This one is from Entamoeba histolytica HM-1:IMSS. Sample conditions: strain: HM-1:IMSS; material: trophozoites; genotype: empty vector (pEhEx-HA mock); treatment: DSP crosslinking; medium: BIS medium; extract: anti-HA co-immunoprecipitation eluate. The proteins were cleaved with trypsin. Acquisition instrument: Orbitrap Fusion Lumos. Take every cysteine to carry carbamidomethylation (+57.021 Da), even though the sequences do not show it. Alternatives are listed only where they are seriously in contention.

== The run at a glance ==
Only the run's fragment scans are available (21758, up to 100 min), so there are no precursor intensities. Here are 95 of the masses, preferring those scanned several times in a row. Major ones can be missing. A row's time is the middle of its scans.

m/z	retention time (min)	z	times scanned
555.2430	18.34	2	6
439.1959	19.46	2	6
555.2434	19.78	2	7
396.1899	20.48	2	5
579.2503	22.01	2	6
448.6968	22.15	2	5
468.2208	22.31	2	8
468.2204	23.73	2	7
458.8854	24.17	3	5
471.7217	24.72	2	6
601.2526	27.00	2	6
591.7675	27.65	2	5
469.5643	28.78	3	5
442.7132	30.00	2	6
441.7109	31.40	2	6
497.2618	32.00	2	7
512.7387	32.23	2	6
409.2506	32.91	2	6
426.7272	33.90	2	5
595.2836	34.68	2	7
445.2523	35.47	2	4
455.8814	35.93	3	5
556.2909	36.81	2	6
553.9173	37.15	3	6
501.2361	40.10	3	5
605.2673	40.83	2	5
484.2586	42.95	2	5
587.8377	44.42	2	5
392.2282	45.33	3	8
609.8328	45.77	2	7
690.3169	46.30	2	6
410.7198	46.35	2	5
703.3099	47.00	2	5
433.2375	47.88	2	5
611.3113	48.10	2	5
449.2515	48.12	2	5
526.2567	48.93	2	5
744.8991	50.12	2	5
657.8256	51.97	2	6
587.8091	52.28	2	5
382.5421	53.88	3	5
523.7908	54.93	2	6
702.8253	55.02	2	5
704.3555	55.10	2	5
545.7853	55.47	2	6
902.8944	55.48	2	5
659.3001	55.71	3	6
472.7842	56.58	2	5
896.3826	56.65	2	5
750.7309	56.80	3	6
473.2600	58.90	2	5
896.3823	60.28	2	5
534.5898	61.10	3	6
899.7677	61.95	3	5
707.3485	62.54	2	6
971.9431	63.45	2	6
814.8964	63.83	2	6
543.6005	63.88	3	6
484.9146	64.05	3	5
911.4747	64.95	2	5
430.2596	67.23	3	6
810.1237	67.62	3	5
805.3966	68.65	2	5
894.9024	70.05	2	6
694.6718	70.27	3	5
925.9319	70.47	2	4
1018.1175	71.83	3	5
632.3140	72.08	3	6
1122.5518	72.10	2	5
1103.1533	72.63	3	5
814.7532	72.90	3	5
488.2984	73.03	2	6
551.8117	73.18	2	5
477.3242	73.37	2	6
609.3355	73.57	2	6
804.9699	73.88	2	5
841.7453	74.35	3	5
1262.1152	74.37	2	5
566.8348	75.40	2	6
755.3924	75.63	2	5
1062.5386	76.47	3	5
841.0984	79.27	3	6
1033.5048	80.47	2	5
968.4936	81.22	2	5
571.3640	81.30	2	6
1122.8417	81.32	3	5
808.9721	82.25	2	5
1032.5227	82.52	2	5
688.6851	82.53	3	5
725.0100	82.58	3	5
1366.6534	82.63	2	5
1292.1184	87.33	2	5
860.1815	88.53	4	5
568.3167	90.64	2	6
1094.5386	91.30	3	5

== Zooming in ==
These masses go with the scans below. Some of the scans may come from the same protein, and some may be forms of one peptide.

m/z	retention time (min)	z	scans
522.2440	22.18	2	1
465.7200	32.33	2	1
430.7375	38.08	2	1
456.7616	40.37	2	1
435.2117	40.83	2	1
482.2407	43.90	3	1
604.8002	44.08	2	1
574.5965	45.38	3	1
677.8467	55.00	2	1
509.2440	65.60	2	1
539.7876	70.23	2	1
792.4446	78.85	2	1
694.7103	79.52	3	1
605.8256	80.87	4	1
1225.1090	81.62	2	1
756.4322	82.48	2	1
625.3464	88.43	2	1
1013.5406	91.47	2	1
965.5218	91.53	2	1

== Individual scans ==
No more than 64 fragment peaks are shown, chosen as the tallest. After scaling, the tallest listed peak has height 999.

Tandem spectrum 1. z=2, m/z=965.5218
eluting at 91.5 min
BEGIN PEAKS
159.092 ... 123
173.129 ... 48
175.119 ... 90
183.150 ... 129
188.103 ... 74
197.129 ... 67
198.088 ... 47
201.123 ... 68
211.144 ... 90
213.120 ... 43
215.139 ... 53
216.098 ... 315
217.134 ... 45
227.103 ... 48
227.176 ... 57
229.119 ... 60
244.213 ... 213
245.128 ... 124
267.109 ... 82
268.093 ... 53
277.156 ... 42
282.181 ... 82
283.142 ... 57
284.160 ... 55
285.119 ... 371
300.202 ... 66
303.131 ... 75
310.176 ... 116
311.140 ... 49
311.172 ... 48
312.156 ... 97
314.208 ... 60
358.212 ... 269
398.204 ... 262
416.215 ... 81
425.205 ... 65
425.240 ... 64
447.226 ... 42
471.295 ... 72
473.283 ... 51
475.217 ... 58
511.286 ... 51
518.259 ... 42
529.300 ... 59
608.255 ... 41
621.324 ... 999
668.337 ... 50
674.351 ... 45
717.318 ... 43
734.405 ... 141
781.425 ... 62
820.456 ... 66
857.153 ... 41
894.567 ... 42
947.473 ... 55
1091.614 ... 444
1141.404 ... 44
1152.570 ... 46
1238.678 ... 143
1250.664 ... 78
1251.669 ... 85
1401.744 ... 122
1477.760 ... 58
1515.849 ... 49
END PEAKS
What it could be:
1) NTSLLYFPFIIPVDYK 99%
Assigned peaks: 621.324: y5, 1091.614: y9, 285.119: b3-H2O, 216.098: b2, 358.212: int(PFI), 398.204: b4-H2O, 1238.678: y10, 734.405: y6, 183.150: int(IP-CO), 245.128: int(FP), 1401.744: y11, 310.176: y2, 312.156: int(PVD), 211.144: int(IP), 416.215: b4, 303.131: b3, 188.103: a2, 471.295: int(PFII), 201.123: int(SL), 197.129: int(PV), 425.205: y3, 425.240: int(IPVD), 314.208: int(SLL), 529.300: b5, 475.217: int(PVDY), 227.176: int(LL), 283.142: int(YF-CO), 511.286: b5-H2O, 311.140: int(YF), 173.129: int(SL-CO), 198.088: b2-H2O, 674.351: b6-H2O, 217.134: int(FP-CO), 277.156: int(LY)

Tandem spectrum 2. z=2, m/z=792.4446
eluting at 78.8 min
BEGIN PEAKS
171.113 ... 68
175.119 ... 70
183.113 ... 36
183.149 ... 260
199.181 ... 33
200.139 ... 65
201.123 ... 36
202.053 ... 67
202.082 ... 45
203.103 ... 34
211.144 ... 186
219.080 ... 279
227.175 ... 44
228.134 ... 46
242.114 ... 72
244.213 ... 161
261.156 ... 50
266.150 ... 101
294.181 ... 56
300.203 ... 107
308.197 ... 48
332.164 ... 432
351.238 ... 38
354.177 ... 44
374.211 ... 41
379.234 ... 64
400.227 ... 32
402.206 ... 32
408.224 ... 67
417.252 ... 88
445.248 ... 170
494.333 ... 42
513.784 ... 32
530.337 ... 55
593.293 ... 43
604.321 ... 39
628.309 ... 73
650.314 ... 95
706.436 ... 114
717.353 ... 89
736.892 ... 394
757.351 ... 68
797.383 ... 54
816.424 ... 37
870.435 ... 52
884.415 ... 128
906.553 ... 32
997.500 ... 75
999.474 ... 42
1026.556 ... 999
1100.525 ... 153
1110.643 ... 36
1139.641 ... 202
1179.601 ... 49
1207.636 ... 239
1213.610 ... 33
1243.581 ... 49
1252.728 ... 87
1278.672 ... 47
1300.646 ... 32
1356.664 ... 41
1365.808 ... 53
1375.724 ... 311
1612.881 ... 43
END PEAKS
What it could be:
1) AM(+15.99)LLLPLVGNEIER 99%
Assigned peaks: 1026.556: y9, 332.164: b3, 219.080: b2, 1139.641: y10, 445.248: b4, 717.353: y6, 417.252: a4, 1252.728: y11, 175.119: y1, 1365.808: y12, 494.333: b5-CH4SO, 374.211: int(M(+15.99)LL), 816.424: y7, 513.784: y9++, 906.553: b9-H2O

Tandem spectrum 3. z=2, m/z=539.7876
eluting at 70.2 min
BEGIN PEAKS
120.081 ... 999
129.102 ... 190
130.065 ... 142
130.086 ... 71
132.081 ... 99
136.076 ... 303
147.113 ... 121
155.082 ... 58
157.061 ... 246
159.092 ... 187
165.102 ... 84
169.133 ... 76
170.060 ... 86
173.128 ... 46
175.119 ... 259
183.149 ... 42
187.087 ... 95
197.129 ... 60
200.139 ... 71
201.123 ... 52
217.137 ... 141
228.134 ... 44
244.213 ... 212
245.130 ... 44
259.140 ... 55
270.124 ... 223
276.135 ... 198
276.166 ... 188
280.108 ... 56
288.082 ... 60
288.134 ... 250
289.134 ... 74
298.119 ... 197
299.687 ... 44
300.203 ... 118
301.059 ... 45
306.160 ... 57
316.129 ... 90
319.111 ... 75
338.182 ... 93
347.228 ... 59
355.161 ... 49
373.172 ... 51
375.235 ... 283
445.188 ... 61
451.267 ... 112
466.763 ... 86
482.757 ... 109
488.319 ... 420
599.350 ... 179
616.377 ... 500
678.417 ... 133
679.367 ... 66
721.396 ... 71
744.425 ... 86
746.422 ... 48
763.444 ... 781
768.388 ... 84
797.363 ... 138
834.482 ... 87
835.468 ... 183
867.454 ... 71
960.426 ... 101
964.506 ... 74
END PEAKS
What it could be:
1) EWFQLVTR 99%
Assigned peaks: 120.081: immonium F, 763.444: y6, 616.377: y5, 488.319: y4, 375.235: y3, 175.119: y1, 288.134: a2, 276.135: int(FQ), 298.119: b2-H2O, 276.166: y2, 159.092: immonium W, 599.350: y5-NH3, 316.129: b2, 445.188: b3-H2O, 259.140: y2-NH3, 201.123: int(VT), 746.422: y6-NH3, 173.128: int(VT-CO), 299.687: y5-H2O++

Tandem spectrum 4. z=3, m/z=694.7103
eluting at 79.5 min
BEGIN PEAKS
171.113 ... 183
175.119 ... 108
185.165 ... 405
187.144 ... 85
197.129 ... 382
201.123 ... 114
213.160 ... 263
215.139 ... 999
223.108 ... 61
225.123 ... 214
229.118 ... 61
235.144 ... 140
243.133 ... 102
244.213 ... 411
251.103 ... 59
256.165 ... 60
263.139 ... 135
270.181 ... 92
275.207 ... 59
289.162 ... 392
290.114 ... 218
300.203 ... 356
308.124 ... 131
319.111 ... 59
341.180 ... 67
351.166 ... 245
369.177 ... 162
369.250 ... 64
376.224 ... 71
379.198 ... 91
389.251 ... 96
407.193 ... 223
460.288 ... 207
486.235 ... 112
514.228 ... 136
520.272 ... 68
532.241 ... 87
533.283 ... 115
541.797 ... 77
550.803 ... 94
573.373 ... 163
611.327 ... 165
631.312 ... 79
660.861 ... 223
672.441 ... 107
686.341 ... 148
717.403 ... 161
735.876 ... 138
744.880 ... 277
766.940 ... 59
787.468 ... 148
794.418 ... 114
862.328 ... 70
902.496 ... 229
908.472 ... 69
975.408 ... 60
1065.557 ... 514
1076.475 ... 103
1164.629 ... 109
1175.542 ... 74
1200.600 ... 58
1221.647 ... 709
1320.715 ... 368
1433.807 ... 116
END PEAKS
What it could be:
1) EIGSYVIVGVYDDVIANKK 99%
Assigned peaks: 215.139: a2, 1221.647: y11, 1065.557: y9, 185.165: int(VI-CO), 1320.715: y12, 213.160: int(VI), 902.496: y8, 407.193: int(GSYV), 660.861: y12++, 290.114: int(GSY-H2O), 225.123: b2-H2O, 460.288: y4, 171.113: int(IG), 611.327: y11++, 573.373: y5, 369.177: b4-H2O, 717.403: y13++, 787.468: y7, 235.144: int(YV-CO), 263.139: int(YV), 308.124: int(GSY), 1433.807: y13, 533.283: y9++, 1164.629: y10, 672.441: y6, 243.133: b2, 389.251: y3, 270.181: int(IVG), 532.241: b5-H2O, 631.312: b6-H2O, 376.224: int(YVI), 369.250: int(VIVG), 223.108: int(SY-CO), 256.165: int(VGV), 275.207: y2, 766.940: y14++, 251.103: int(SY)

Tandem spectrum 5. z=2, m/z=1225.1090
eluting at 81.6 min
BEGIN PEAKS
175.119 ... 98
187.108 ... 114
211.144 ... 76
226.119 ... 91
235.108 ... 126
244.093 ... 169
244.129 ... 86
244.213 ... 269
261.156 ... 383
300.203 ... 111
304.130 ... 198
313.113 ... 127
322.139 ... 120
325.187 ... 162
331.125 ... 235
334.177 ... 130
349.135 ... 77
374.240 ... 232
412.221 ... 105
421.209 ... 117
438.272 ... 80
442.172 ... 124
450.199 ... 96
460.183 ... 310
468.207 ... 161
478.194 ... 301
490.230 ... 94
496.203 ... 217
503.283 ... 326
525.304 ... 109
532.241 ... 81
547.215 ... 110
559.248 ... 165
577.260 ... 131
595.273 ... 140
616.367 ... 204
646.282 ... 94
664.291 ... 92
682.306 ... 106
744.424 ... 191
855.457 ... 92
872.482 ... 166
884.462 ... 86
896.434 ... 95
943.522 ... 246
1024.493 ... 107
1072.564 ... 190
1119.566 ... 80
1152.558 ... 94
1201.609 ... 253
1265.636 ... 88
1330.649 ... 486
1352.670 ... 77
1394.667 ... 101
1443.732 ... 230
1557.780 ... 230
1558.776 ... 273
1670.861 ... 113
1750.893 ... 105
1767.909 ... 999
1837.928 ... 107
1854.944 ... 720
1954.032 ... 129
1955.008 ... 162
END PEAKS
What it could be:
1) SSSSFVSPLNIEEEAQQLEINK 99%
Assigned peaks: 1767.909: y15, 1854.944: y16, 1330.649: y11, 261.156: y2, 503.283: y4, 478.194: b5-H2O, 1558.776: y13 iso1, 1201.609: y10, 943.522: y8, 331.125: b4-H2O, 374.240: y3, 1443.732: y12, 1557.780: y13, 496.203: b5, 616.367: y5, 304.130: int(SSF-H2O), 744.424: y6, 1072.564: y9, 244.093: b3-H2O, 872.482: y7, 325.187: int(PLN), 468.207: a5, 595.273: b6, 577.260: b6-H2O, 334.177: int(SFV), 235.108: int(SF), 322.139: int(SSF), 421.209: int(SSFV), 187.108: int(VS), 1670.861: y14, 1837.928: y16-NH3, 682.306: b7, 412.221: int(SPLN), 1750.893: y15-NH3, 664.291: b7-H2O, 855.457: y7-NH3, 884.462: y15++, 244.129: y2-NH3, 438.272: int(PLNI), 1119.566: b11, 349.135: b4, 211.144: int(PL)

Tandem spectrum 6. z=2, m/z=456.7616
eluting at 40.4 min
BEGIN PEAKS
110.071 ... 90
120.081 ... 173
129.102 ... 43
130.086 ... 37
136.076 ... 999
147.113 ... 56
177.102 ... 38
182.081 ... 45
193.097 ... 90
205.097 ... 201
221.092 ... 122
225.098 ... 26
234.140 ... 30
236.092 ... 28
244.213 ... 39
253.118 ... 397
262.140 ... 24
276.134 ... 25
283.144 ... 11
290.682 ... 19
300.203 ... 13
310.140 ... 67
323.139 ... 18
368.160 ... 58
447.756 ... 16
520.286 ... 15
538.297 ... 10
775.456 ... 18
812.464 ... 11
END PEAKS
What it could be:
1) HSILSIDK 90%
Assigned peaks: 110.071: immonium H, 147.113: y1, 129.102: y1-H2O, 130.086: y1-NH3, 225.098: b2, 262.140: y2, 775.456: y7, 447.756: parent-H2O++, 520.286: b5-H2O, 538.297: b5

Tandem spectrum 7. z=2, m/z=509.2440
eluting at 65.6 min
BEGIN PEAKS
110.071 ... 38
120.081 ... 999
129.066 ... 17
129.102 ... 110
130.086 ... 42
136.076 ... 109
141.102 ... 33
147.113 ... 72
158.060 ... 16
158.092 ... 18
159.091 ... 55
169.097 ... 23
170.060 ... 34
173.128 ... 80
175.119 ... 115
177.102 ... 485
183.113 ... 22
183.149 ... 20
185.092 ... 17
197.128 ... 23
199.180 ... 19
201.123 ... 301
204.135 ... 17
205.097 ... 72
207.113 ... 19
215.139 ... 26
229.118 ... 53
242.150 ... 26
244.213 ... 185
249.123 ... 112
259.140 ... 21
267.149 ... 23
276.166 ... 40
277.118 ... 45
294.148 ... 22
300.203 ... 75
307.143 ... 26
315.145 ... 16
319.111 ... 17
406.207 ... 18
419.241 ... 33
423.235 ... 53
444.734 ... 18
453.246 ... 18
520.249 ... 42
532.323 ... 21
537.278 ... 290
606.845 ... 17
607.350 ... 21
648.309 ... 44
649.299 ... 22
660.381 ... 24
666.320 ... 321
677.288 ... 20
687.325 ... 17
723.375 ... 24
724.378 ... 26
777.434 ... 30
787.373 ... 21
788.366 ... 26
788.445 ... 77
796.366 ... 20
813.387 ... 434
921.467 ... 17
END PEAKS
What it could be:
1) GFFENFTR 99%
Assigned peaks: 120.081: immonium F, 177.102: a2, 813.387: y6, 666.320: y5, 537.278: y4, 175.119: y1, 249.123: int(FT), 205.097: b2, 423.235: y3, 277.118: int(FE), 648.309: y5-H2O, 520.249: y4-NH3, 276.166: y2, 649.299: y5-NH3, 259.140: y2-NH3, 796.366: y6-NH3, 406.207: y3-NH3, 158.092: y1-NH3

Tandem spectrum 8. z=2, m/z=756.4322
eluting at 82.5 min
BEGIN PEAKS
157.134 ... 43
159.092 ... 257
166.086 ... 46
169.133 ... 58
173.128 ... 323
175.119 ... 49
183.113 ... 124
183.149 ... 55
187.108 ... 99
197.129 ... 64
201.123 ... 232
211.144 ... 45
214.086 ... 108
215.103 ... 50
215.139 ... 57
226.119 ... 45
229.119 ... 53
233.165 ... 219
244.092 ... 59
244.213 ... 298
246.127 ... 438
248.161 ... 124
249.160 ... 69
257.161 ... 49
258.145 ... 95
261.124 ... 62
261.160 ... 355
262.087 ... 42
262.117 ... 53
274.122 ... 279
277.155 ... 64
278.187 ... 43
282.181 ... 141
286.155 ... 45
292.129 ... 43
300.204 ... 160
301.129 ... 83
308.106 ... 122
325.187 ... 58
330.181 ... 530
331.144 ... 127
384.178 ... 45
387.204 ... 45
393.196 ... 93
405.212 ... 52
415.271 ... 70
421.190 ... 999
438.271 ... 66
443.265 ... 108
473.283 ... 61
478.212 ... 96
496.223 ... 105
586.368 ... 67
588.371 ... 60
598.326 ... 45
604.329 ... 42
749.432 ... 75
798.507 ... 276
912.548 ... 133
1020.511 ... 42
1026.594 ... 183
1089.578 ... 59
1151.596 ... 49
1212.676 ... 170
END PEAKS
What it could be:
1) ISVWNNPLNLITK 99%
Assigned peaks: 173.128: a2, 798.507: y7, 159.092: immonium W, 201.123: b2, 1026.594: y9, 1212.676: y10, 282.181: b3-H2O, 912.548: y8, 183.113: b2-H2O, 248.161: y2, 438.271: int(PLNL), 588.371: y5, 325.187: int(NPL), 598.326: y10-NH3++

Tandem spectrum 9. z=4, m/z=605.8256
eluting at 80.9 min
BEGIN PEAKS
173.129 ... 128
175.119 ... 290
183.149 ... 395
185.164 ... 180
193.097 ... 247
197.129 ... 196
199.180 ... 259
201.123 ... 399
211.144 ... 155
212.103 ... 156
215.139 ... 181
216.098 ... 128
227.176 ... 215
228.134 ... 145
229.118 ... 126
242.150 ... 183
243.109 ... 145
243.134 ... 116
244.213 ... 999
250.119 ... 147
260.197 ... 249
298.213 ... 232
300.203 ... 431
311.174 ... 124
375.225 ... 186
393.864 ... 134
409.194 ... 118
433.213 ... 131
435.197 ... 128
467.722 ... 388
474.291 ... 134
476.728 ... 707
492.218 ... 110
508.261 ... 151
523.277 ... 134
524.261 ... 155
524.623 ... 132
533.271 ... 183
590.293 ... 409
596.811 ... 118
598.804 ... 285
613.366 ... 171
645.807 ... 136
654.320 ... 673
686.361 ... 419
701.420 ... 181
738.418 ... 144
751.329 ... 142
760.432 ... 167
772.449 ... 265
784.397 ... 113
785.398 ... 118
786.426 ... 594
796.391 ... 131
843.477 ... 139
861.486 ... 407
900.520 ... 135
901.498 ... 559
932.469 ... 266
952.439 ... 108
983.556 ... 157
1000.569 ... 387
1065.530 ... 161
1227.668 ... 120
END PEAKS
What it could be:
1) RDHVLEDSLNQLVEANIVDLK 99%
Assigned peaks: 476.728: b8++, 654.320: b11++, 901.498: y8, 590.293: b10++, 467.722: b8-H2O++, 1000.569: y9, 772.449: y7, 260.197: y2, 375.225: y3, 533.271: b9++, 701.420: y6, 1065.530: b9, 524.261: b9-H2O++, 508.261: b4, 645.807: b11-NH3++, 393.864: b10+++, 474.291: y4, 433.213: b7++, 311.174: b5++, 409.194: b3, 952.439: b8

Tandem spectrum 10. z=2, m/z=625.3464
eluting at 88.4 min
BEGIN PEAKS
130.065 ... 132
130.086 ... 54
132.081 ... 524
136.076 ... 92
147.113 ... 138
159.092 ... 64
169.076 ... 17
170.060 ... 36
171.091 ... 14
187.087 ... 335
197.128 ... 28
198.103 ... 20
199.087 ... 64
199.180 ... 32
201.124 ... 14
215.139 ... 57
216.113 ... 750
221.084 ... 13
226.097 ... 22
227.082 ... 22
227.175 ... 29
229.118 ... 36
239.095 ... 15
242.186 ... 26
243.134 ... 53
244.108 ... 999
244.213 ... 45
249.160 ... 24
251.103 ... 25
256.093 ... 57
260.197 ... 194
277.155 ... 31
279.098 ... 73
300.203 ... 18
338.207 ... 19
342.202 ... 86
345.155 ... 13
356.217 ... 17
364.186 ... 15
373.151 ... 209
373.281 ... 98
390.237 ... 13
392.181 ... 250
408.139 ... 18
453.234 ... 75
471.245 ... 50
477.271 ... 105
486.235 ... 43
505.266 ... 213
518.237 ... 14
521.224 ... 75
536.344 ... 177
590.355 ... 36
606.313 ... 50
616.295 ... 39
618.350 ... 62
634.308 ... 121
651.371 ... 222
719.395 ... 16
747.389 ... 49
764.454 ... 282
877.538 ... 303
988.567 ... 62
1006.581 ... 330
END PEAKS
What it could be:
1) GWELIDYILK 99%
Assigned peaks: 244.108: b2, 216.113: a2, 1006.581: y8, 877.538: y7, 764.454: y6, 392.181: int(IDY), 651.371: y5, 505.266: int(LIDY), 373.151: b3, 260.197: y2, 536.344: y4, 147.113: y1, 373.281: y3, 136.076: immonium Y, 342.202: int(LID), 279.098: int(DY), 159.092: immonium W, 988.567: y8-H2O, 215.139: int(EL-CO), 130.086: y1-NH3, 243.134: int(EL), 471.245: int(ELID), 486.235: b4, 229.118: int(ID), 199.180: int(LI-CO), 277.155: int(YI), 227.175: int(LI), 242.186: y2-H2O, 251.103: int(DY-CO), 249.160: int(YI-CO), 226.097: b2-H2O, 338.207: int(ELI-H2O), 356.217: int(ELI), 201.124: int(ID-CO), 345.155: a3, 390.237: int(YIL)

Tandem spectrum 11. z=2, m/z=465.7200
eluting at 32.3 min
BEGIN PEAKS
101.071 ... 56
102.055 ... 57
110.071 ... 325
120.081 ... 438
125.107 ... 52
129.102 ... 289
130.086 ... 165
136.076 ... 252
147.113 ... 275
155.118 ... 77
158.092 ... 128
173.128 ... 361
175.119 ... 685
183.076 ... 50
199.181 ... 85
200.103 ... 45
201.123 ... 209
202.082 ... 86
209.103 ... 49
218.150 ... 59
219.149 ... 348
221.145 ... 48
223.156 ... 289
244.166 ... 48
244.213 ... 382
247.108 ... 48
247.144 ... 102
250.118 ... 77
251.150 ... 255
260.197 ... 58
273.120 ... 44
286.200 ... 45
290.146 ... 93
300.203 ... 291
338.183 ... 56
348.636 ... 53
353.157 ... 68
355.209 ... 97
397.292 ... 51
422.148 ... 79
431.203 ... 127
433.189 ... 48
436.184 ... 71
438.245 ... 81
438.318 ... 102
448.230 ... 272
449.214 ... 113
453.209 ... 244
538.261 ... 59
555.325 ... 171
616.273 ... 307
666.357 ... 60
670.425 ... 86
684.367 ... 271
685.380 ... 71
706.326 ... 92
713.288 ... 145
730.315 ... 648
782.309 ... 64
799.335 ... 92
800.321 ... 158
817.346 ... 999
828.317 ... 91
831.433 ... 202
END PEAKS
What it could be:
1) LSNYYDR 99%
Assigned peaks: 817.346: y6, 175.119: y1, 730.315: y5, 173.128: a2, 616.273: y4, 136.076: immonium Y, 453.209: y3, 201.123: b2, 800.321: y6-NH3, 713.288: y5-NH3, 158.092: y1-NH3, 290.146: y2, 799.335: y6-H2O, 202.082: int(SN), 436.184: y3-NH3, 273.120: y2-NH3
Likely also present: VFESLHAK (2+), giving 147.113: y1, 218.150: y2, 247.144: b2, 355.209: y3, 555.325: y5, 684.367: y6, 831.433: y7

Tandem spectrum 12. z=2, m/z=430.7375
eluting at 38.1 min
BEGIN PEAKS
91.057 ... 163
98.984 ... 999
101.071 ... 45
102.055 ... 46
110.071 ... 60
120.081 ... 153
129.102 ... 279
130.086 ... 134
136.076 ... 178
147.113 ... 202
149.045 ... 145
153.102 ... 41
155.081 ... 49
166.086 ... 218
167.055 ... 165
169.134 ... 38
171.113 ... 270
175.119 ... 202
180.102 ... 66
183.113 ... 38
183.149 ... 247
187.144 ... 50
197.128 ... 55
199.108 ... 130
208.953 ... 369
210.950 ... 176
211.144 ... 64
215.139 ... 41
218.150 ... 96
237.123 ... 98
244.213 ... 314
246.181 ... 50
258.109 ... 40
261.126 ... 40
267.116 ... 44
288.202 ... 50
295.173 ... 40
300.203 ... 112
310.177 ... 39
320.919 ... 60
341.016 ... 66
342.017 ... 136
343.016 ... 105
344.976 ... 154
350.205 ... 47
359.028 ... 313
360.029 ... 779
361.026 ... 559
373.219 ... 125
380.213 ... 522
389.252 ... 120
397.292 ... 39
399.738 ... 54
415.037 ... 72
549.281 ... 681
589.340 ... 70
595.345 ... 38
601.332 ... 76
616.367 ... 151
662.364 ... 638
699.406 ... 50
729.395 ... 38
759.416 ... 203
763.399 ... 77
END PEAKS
What it could be:
1) TPLCTLR 99%
Assigned peaks: 549.281: y4, 662.364: y5, 380.213: y6++, 171.113: a2, 759.416: y6, 175.119: y1, 199.108: b2, 389.252: y3, 288.202: y2

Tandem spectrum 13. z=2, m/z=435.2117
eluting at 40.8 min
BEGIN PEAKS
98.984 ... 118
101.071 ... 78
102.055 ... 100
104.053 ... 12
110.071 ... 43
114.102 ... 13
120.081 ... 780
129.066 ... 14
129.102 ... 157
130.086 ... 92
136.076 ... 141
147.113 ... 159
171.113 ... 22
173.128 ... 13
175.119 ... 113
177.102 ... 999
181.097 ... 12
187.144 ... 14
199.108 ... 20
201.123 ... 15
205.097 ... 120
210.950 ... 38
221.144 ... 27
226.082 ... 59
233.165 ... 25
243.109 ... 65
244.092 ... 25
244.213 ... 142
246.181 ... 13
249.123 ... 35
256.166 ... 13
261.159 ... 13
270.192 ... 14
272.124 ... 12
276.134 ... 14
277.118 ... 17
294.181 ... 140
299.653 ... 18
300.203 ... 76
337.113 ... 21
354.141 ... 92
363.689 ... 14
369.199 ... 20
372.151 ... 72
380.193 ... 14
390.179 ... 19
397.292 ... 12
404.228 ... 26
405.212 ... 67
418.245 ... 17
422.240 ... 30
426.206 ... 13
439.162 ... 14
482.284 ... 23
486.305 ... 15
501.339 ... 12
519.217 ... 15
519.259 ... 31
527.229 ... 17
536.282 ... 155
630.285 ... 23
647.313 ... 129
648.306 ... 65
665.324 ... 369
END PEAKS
What it could be:
1) GFENQFK 99%
Assigned peaks: 177.102: a2, 120.081: immonium F, 665.324: y5, 147.113: y1, 129.102: y1-H2O, 536.282: y4, 294.181: y2, 647.313: y5-H2O, 205.097: b2, 102.055: immonium E, 130.086: y1-NH3, 354.141: int(ENQ-H2O), 101.071: immonium Q, 372.151: int(ENQ), 405.212: y3-NH3, 243.109: int(NQ), 226.082: int(EN-H2O), 249.123: int(FE-CO), 519.259: y4-NH3, 422.240: y3, 404.228: y3-H2O, 244.092: int(EN), 390.179: int(NQF), 277.118: int(FE), 519.217: int(FENQ), 276.134: int(QF), 426.206: parent-H2O++

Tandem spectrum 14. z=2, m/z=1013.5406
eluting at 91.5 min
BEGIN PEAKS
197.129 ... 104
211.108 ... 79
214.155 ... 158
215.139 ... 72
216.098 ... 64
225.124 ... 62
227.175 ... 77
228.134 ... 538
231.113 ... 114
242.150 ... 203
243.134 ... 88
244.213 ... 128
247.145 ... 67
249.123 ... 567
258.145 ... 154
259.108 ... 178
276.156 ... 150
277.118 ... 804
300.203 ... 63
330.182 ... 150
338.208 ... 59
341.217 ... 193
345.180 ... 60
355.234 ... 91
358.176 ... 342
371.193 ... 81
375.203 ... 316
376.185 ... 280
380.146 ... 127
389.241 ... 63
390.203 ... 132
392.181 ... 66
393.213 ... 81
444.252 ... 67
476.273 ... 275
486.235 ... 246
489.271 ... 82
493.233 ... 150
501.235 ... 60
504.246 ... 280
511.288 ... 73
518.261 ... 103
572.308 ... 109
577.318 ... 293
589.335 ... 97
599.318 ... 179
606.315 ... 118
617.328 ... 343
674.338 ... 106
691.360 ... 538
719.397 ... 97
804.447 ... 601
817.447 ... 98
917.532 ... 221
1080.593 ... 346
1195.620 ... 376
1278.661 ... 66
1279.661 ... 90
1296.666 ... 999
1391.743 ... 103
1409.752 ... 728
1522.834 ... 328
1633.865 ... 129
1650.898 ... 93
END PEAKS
What it could be:
1) EFVQLLTDYILNTSIEK 99%
Assigned peaks: 1296.666: y11, 277.118: b2, 1409.752: y12, 804.447: y7, 249.123: a2, 691.360: y6, 228.134: int(VQ), 1195.620: y10, 1080.593: y9, 617.328: b5, 358.176: b3-H2O, 1522.834: y13, 375.203: int(FVQ), 577.318: y5, 504.246: b4, 376.185: b3, 476.273: y4, 486.235: b4-H2O, 917.532: y8, 242.150: int(QL), 341.217: int(VQL), 599.318: b5-H2O, 259.108: b2-H2O, 214.155: int(QL-CO), 258.145: y2-H2O, 276.156: y2, 1633.865: y14-NH3, 380.146: int(TDY), 674.338: y6-NH3, 197.129: int(LT-H2O), 1391.743: y12-H2O, 817.447: y14-NH3++, 589.335: a5, 1650.898: y14, 355.234: int(QLL), 1279.661: y11-H2O iso1, 243.134: int(IE), 227.175: int(LL), 215.139: int(LT), 247.145: int(FV), 1278.661: y11-H2O, 392.181: int(DYI), 216.098: int(NT), 389.241: y3, 225.124: int(IE-H2O)

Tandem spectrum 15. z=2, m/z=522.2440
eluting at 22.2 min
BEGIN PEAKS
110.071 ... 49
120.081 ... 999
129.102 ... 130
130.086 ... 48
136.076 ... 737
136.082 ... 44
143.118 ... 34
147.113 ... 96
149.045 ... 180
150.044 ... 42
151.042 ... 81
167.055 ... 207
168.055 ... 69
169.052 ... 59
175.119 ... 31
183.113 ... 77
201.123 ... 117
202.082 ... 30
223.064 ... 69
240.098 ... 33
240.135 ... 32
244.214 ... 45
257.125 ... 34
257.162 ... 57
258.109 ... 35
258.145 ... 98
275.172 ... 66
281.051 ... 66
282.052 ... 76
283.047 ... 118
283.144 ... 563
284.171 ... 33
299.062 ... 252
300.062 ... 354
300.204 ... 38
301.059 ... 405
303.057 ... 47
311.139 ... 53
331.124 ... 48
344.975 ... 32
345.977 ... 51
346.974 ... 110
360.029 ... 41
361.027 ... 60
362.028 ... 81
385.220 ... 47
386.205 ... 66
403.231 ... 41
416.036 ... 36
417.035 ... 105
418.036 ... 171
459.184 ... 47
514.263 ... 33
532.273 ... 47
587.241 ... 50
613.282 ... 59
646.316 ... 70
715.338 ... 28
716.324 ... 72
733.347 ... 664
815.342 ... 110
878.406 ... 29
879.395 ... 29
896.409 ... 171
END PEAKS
What it could be:
1) FYSNEQQK 99%
Assigned peaks: 120.081: immonium F, 136.076: immonium Y, 733.347: y6, 283.144: a2, 896.409: y7, 129.102: y1-H2O, 258.145: y2-NH3, 147.113: y1, 716.324: y6-NH3, 646.316: y5, 386.205: y3-NH3, 275.172: y2, 257.162: y2-H2O, 311.139: b2, 331.124: int(SNE), 130.086: y1-NH3, 385.220: y3-H2O, 459.184: int(SNEQ), 532.273: y4, 403.231: y3, 258.109: int(EQ), 257.125: int(QQ), 514.263: y4-H2O, 240.098: int(EQ-H2O), 202.082: int(SN), 878.406: y7-H2O, 715.338: y6-H2O

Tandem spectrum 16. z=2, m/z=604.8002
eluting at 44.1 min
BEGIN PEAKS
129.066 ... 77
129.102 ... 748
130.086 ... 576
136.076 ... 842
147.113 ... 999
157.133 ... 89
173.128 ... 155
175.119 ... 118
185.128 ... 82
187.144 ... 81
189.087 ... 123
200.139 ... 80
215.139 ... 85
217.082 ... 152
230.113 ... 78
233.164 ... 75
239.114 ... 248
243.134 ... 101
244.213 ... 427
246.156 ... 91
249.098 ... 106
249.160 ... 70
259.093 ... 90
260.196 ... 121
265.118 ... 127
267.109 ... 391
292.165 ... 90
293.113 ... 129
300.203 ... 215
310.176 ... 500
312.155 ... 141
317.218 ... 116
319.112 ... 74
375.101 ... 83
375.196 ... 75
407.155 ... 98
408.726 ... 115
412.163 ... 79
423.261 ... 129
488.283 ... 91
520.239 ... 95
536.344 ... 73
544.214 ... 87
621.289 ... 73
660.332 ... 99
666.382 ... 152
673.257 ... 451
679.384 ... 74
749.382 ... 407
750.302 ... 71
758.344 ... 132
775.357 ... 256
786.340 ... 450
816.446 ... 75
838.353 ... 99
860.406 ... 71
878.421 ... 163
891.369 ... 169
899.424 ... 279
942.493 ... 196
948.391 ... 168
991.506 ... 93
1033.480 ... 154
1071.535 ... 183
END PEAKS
What it could be:
1) HEYNELLYK 99%
Assigned peaks: 147.113: y1, 136.076: immonium Y, 129.102: y1-H2O, 130.086: y1-NH3, 310.176: y2, 673.257: b5, 786.340: b6, 267.109: b2, 899.424: b7, 239.114: a2, 942.493: y7, 1071.535: y8, 758.344: a6, 293.113: int(EY), 423.261: y3, 265.118: int(EY-CO), 249.098: b2-H2O, 243.134: int(EL), 407.155: int(EYN), 520.239: int(YNEL), 292.165: y2-H2O, 544.214: b4, 215.139: int(EL-CO), 412.163: b3-H2O, 536.344: y4

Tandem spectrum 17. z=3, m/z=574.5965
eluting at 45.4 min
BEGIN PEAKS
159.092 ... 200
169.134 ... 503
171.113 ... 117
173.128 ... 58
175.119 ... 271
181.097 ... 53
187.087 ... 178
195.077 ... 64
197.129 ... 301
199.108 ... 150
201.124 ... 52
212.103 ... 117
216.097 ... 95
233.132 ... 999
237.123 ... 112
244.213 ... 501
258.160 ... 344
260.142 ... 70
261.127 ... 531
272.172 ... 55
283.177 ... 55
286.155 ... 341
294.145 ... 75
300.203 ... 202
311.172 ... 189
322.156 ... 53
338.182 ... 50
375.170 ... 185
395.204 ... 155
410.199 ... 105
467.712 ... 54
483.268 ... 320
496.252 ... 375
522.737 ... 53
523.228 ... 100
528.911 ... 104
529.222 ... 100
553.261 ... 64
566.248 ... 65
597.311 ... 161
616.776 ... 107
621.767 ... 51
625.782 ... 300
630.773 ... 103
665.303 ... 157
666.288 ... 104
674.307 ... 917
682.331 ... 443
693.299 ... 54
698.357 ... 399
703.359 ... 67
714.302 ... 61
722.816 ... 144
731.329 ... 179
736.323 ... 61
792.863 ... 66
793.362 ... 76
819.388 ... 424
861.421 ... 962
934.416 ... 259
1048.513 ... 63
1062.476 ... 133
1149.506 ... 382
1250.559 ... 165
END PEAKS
What it could be:
1) M(+15.99)LNPTSQDHWTGYR 99%
Assigned peaks: 233.132: a2, 674.307: y11++, 261.127: b2, 682.331: y5, 819.388: y6, 1149.506: y9, 496.252: y4, 197.129: b2-CH4SO, 625.782: y10++, 175.119: y1, 934.416: y7, 159.092: immonium W, 311.172: b3-CH4SO, 375.170: b3, 731.329: y12++, 1250.559: y10, 665.303: y5-NH3, 395.204: y3, 199.108: int(PT), 722.816: y12-NH3++, 1062.476: y8, 212.103: int(NP), 171.113: int(PT-CO), 616.776: y10-H2O++, 410.199: y6++, 666.288: int(PTSQDH), 529.222: int(PTSQD), 523.228: y8-NH3++, 216.097: int(SQ), 566.248: y9-H2O++, 553.261: parent-CH4SO+++, 467.712: y7++, 522.737: y8-H2O++, 181.097: int(PT-H2O), 338.182: y2

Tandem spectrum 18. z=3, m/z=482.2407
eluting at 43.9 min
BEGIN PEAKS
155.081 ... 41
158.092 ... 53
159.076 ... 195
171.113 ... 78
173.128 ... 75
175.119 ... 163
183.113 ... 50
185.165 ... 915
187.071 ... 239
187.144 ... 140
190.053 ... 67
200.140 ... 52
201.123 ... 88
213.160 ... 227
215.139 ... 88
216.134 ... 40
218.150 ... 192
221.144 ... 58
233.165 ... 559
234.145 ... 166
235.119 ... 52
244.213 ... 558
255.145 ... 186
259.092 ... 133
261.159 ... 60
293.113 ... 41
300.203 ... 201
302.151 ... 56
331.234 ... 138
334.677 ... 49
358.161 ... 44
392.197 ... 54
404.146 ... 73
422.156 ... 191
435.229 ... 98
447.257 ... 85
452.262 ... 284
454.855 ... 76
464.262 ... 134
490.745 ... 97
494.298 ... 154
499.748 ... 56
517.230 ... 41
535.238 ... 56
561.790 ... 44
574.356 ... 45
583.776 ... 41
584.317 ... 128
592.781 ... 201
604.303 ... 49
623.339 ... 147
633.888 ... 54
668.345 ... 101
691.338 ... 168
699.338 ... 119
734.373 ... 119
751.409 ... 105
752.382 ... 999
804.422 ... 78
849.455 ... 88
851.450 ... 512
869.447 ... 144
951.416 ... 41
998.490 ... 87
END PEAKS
What it could be:
1) FIGEEGLDHGGVSK 99%
Assigned peaks: 233.165: a2, 592.781: y12++, 234.145: y2, 869.447: y9, 584.317: y6, 699.338: y7, 435.229: y9++, 490.745: y10-H2O++, 998.490: y10, 447.257: y5, 261.159: b2, 499.748: y10++, 583.776: y12-H2O++, 216.134: y2-H2O

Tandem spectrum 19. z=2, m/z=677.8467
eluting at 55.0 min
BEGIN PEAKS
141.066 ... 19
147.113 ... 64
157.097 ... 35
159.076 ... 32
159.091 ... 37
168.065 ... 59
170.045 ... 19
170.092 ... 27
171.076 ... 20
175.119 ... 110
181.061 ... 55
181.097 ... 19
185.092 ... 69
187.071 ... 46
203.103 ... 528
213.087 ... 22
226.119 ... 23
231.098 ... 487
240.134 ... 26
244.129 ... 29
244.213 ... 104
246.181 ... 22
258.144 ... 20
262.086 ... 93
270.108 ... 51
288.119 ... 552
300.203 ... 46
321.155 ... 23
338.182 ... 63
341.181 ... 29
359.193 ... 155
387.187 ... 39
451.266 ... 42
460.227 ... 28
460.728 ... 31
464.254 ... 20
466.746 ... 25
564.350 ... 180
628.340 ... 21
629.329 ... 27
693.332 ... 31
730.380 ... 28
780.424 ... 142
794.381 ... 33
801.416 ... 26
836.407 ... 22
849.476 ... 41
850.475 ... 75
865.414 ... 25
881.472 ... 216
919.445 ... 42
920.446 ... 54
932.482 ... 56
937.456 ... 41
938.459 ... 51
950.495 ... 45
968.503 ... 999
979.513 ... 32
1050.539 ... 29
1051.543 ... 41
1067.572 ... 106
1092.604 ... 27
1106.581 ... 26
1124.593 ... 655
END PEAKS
What it could be:
1) TEGVSTTDLIYR 99%
Assigned peaks: 968.503: y8, 1124.593: y10, 288.119: b3, 203.103: a2, 231.098: b2, 881.472: y7, 564.350: y4, 359.193: a4, 780.424: y6, 175.119: y1, 1067.572: y9, 338.182: y2, 270.108: b3-H2O, 187.071: int(EG), 950.495: y8-H2O, 451.266: y3, 387.187: b4, 157.097: int(GV), 159.076: int(EG-CO), 1050.539: y9-NH3, 244.129: int(GVS), 1106.581: y10-H2O, 321.155: y2-NH3, 226.119: int(GVS-H2O), 213.087: b2-H2O

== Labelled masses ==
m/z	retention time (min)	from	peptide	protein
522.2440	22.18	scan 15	FYSNEQQK	1-phosphatidylinositol 4-kinase (C4LT40)
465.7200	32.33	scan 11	LSNYYDR	1-phosphatidylinositol 4-kinase (C4LT40)
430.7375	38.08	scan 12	TPLCTLR	HECT-type E3 ubiquitin transferase (C4M9I9)
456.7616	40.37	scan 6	HSILSIDK	ethanolamine-phosphate cytidylyltransferase (C4M3N1)
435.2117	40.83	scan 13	GFENQFK	ethanolamine-phosphate cytidylyltransferase (C4M3N1)
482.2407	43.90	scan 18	FIGEEGLDHGGVSK	HECT-type E3 ubiquitin transferase (C4M9I9)
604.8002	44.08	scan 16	HEYNELLYK	ethanolamine-phosphate cytidylyltransferase (C4M3N1)
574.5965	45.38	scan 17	M(+15.99)LNPTSQDHWTGYR	ethanolamine-phosphate cytidylyltransferase (C4M3N1)
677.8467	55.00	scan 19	TEGVSTTDLIYR	ethanolamine-phosphate cytidylyltransferase (C4M3N1)
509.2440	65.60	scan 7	GFFENFTR	1-phosphatidylinositol 4-kinase (C4LT40)
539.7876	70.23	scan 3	EWFQLVTR	HECT-type E3 ubiquitin transferase (C4M9I9)
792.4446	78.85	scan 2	AM(+15.99)LLLPLVGNEIER	1-phosphatidylinositol 4-kinase (C4LT40)
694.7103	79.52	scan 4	EIGSYVIVGVYDDVIANKK	ethanolamine-phosphate cytidylyltransferase (C4M3N1)
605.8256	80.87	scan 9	RDHVLEDSLNQLVEANIVDLK	HECT-type E3 ubiquitin transferase (C4M9I9)
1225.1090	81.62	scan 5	SSSSFVSPLNIEEEAQQLEINK	HECT-type E3 ubiquitin transferase (C4M9I9)
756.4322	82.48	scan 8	ISVWNNPLNLITK	1-phosphatidylinositol 4-kinase (C4LT40)
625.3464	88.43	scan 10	GWELIDYILK	HECT-type E3 ubiquitin transferase (C4M9I9)
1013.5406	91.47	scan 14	EFVQLLTDYILNTSIEK	HECT-type E3 ubiquitin transferase (C4M9I9)
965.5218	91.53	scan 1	NTSLLYFPFIIPVDYK	HECT-type E3 ubiquitin transferase (C4M9I9)

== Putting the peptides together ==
- Scans 1, 3, 5, 9, 10, 12, 14 and 18: 8 peptides of HECT-type E3 ubiquitin transferase (EHI_011530, C4M9I9). These scans cover residues 32-60, 107-116, 266-281, 321-341, 348-369 and 500-516 of its 661 residues.
- Scans 2, 7, 8, 11 and 15: 5 peptides of 1-phosphatidylinositol 4-kinase (EHI_148700, C4LT40). These scans cover residues 221-227, 527-534, 1068-1094 and 1311-1318 of its 1656 residues.
- Scans 4, 6, 13, 16, 17 and 19: 6 peptides of ethanolamine-phosphate cytidylyltransferase (EHI_140590, C4M3N1). These scans cover residues 7-13, 148-181, 221-239 and 291-299 of its 341 residues.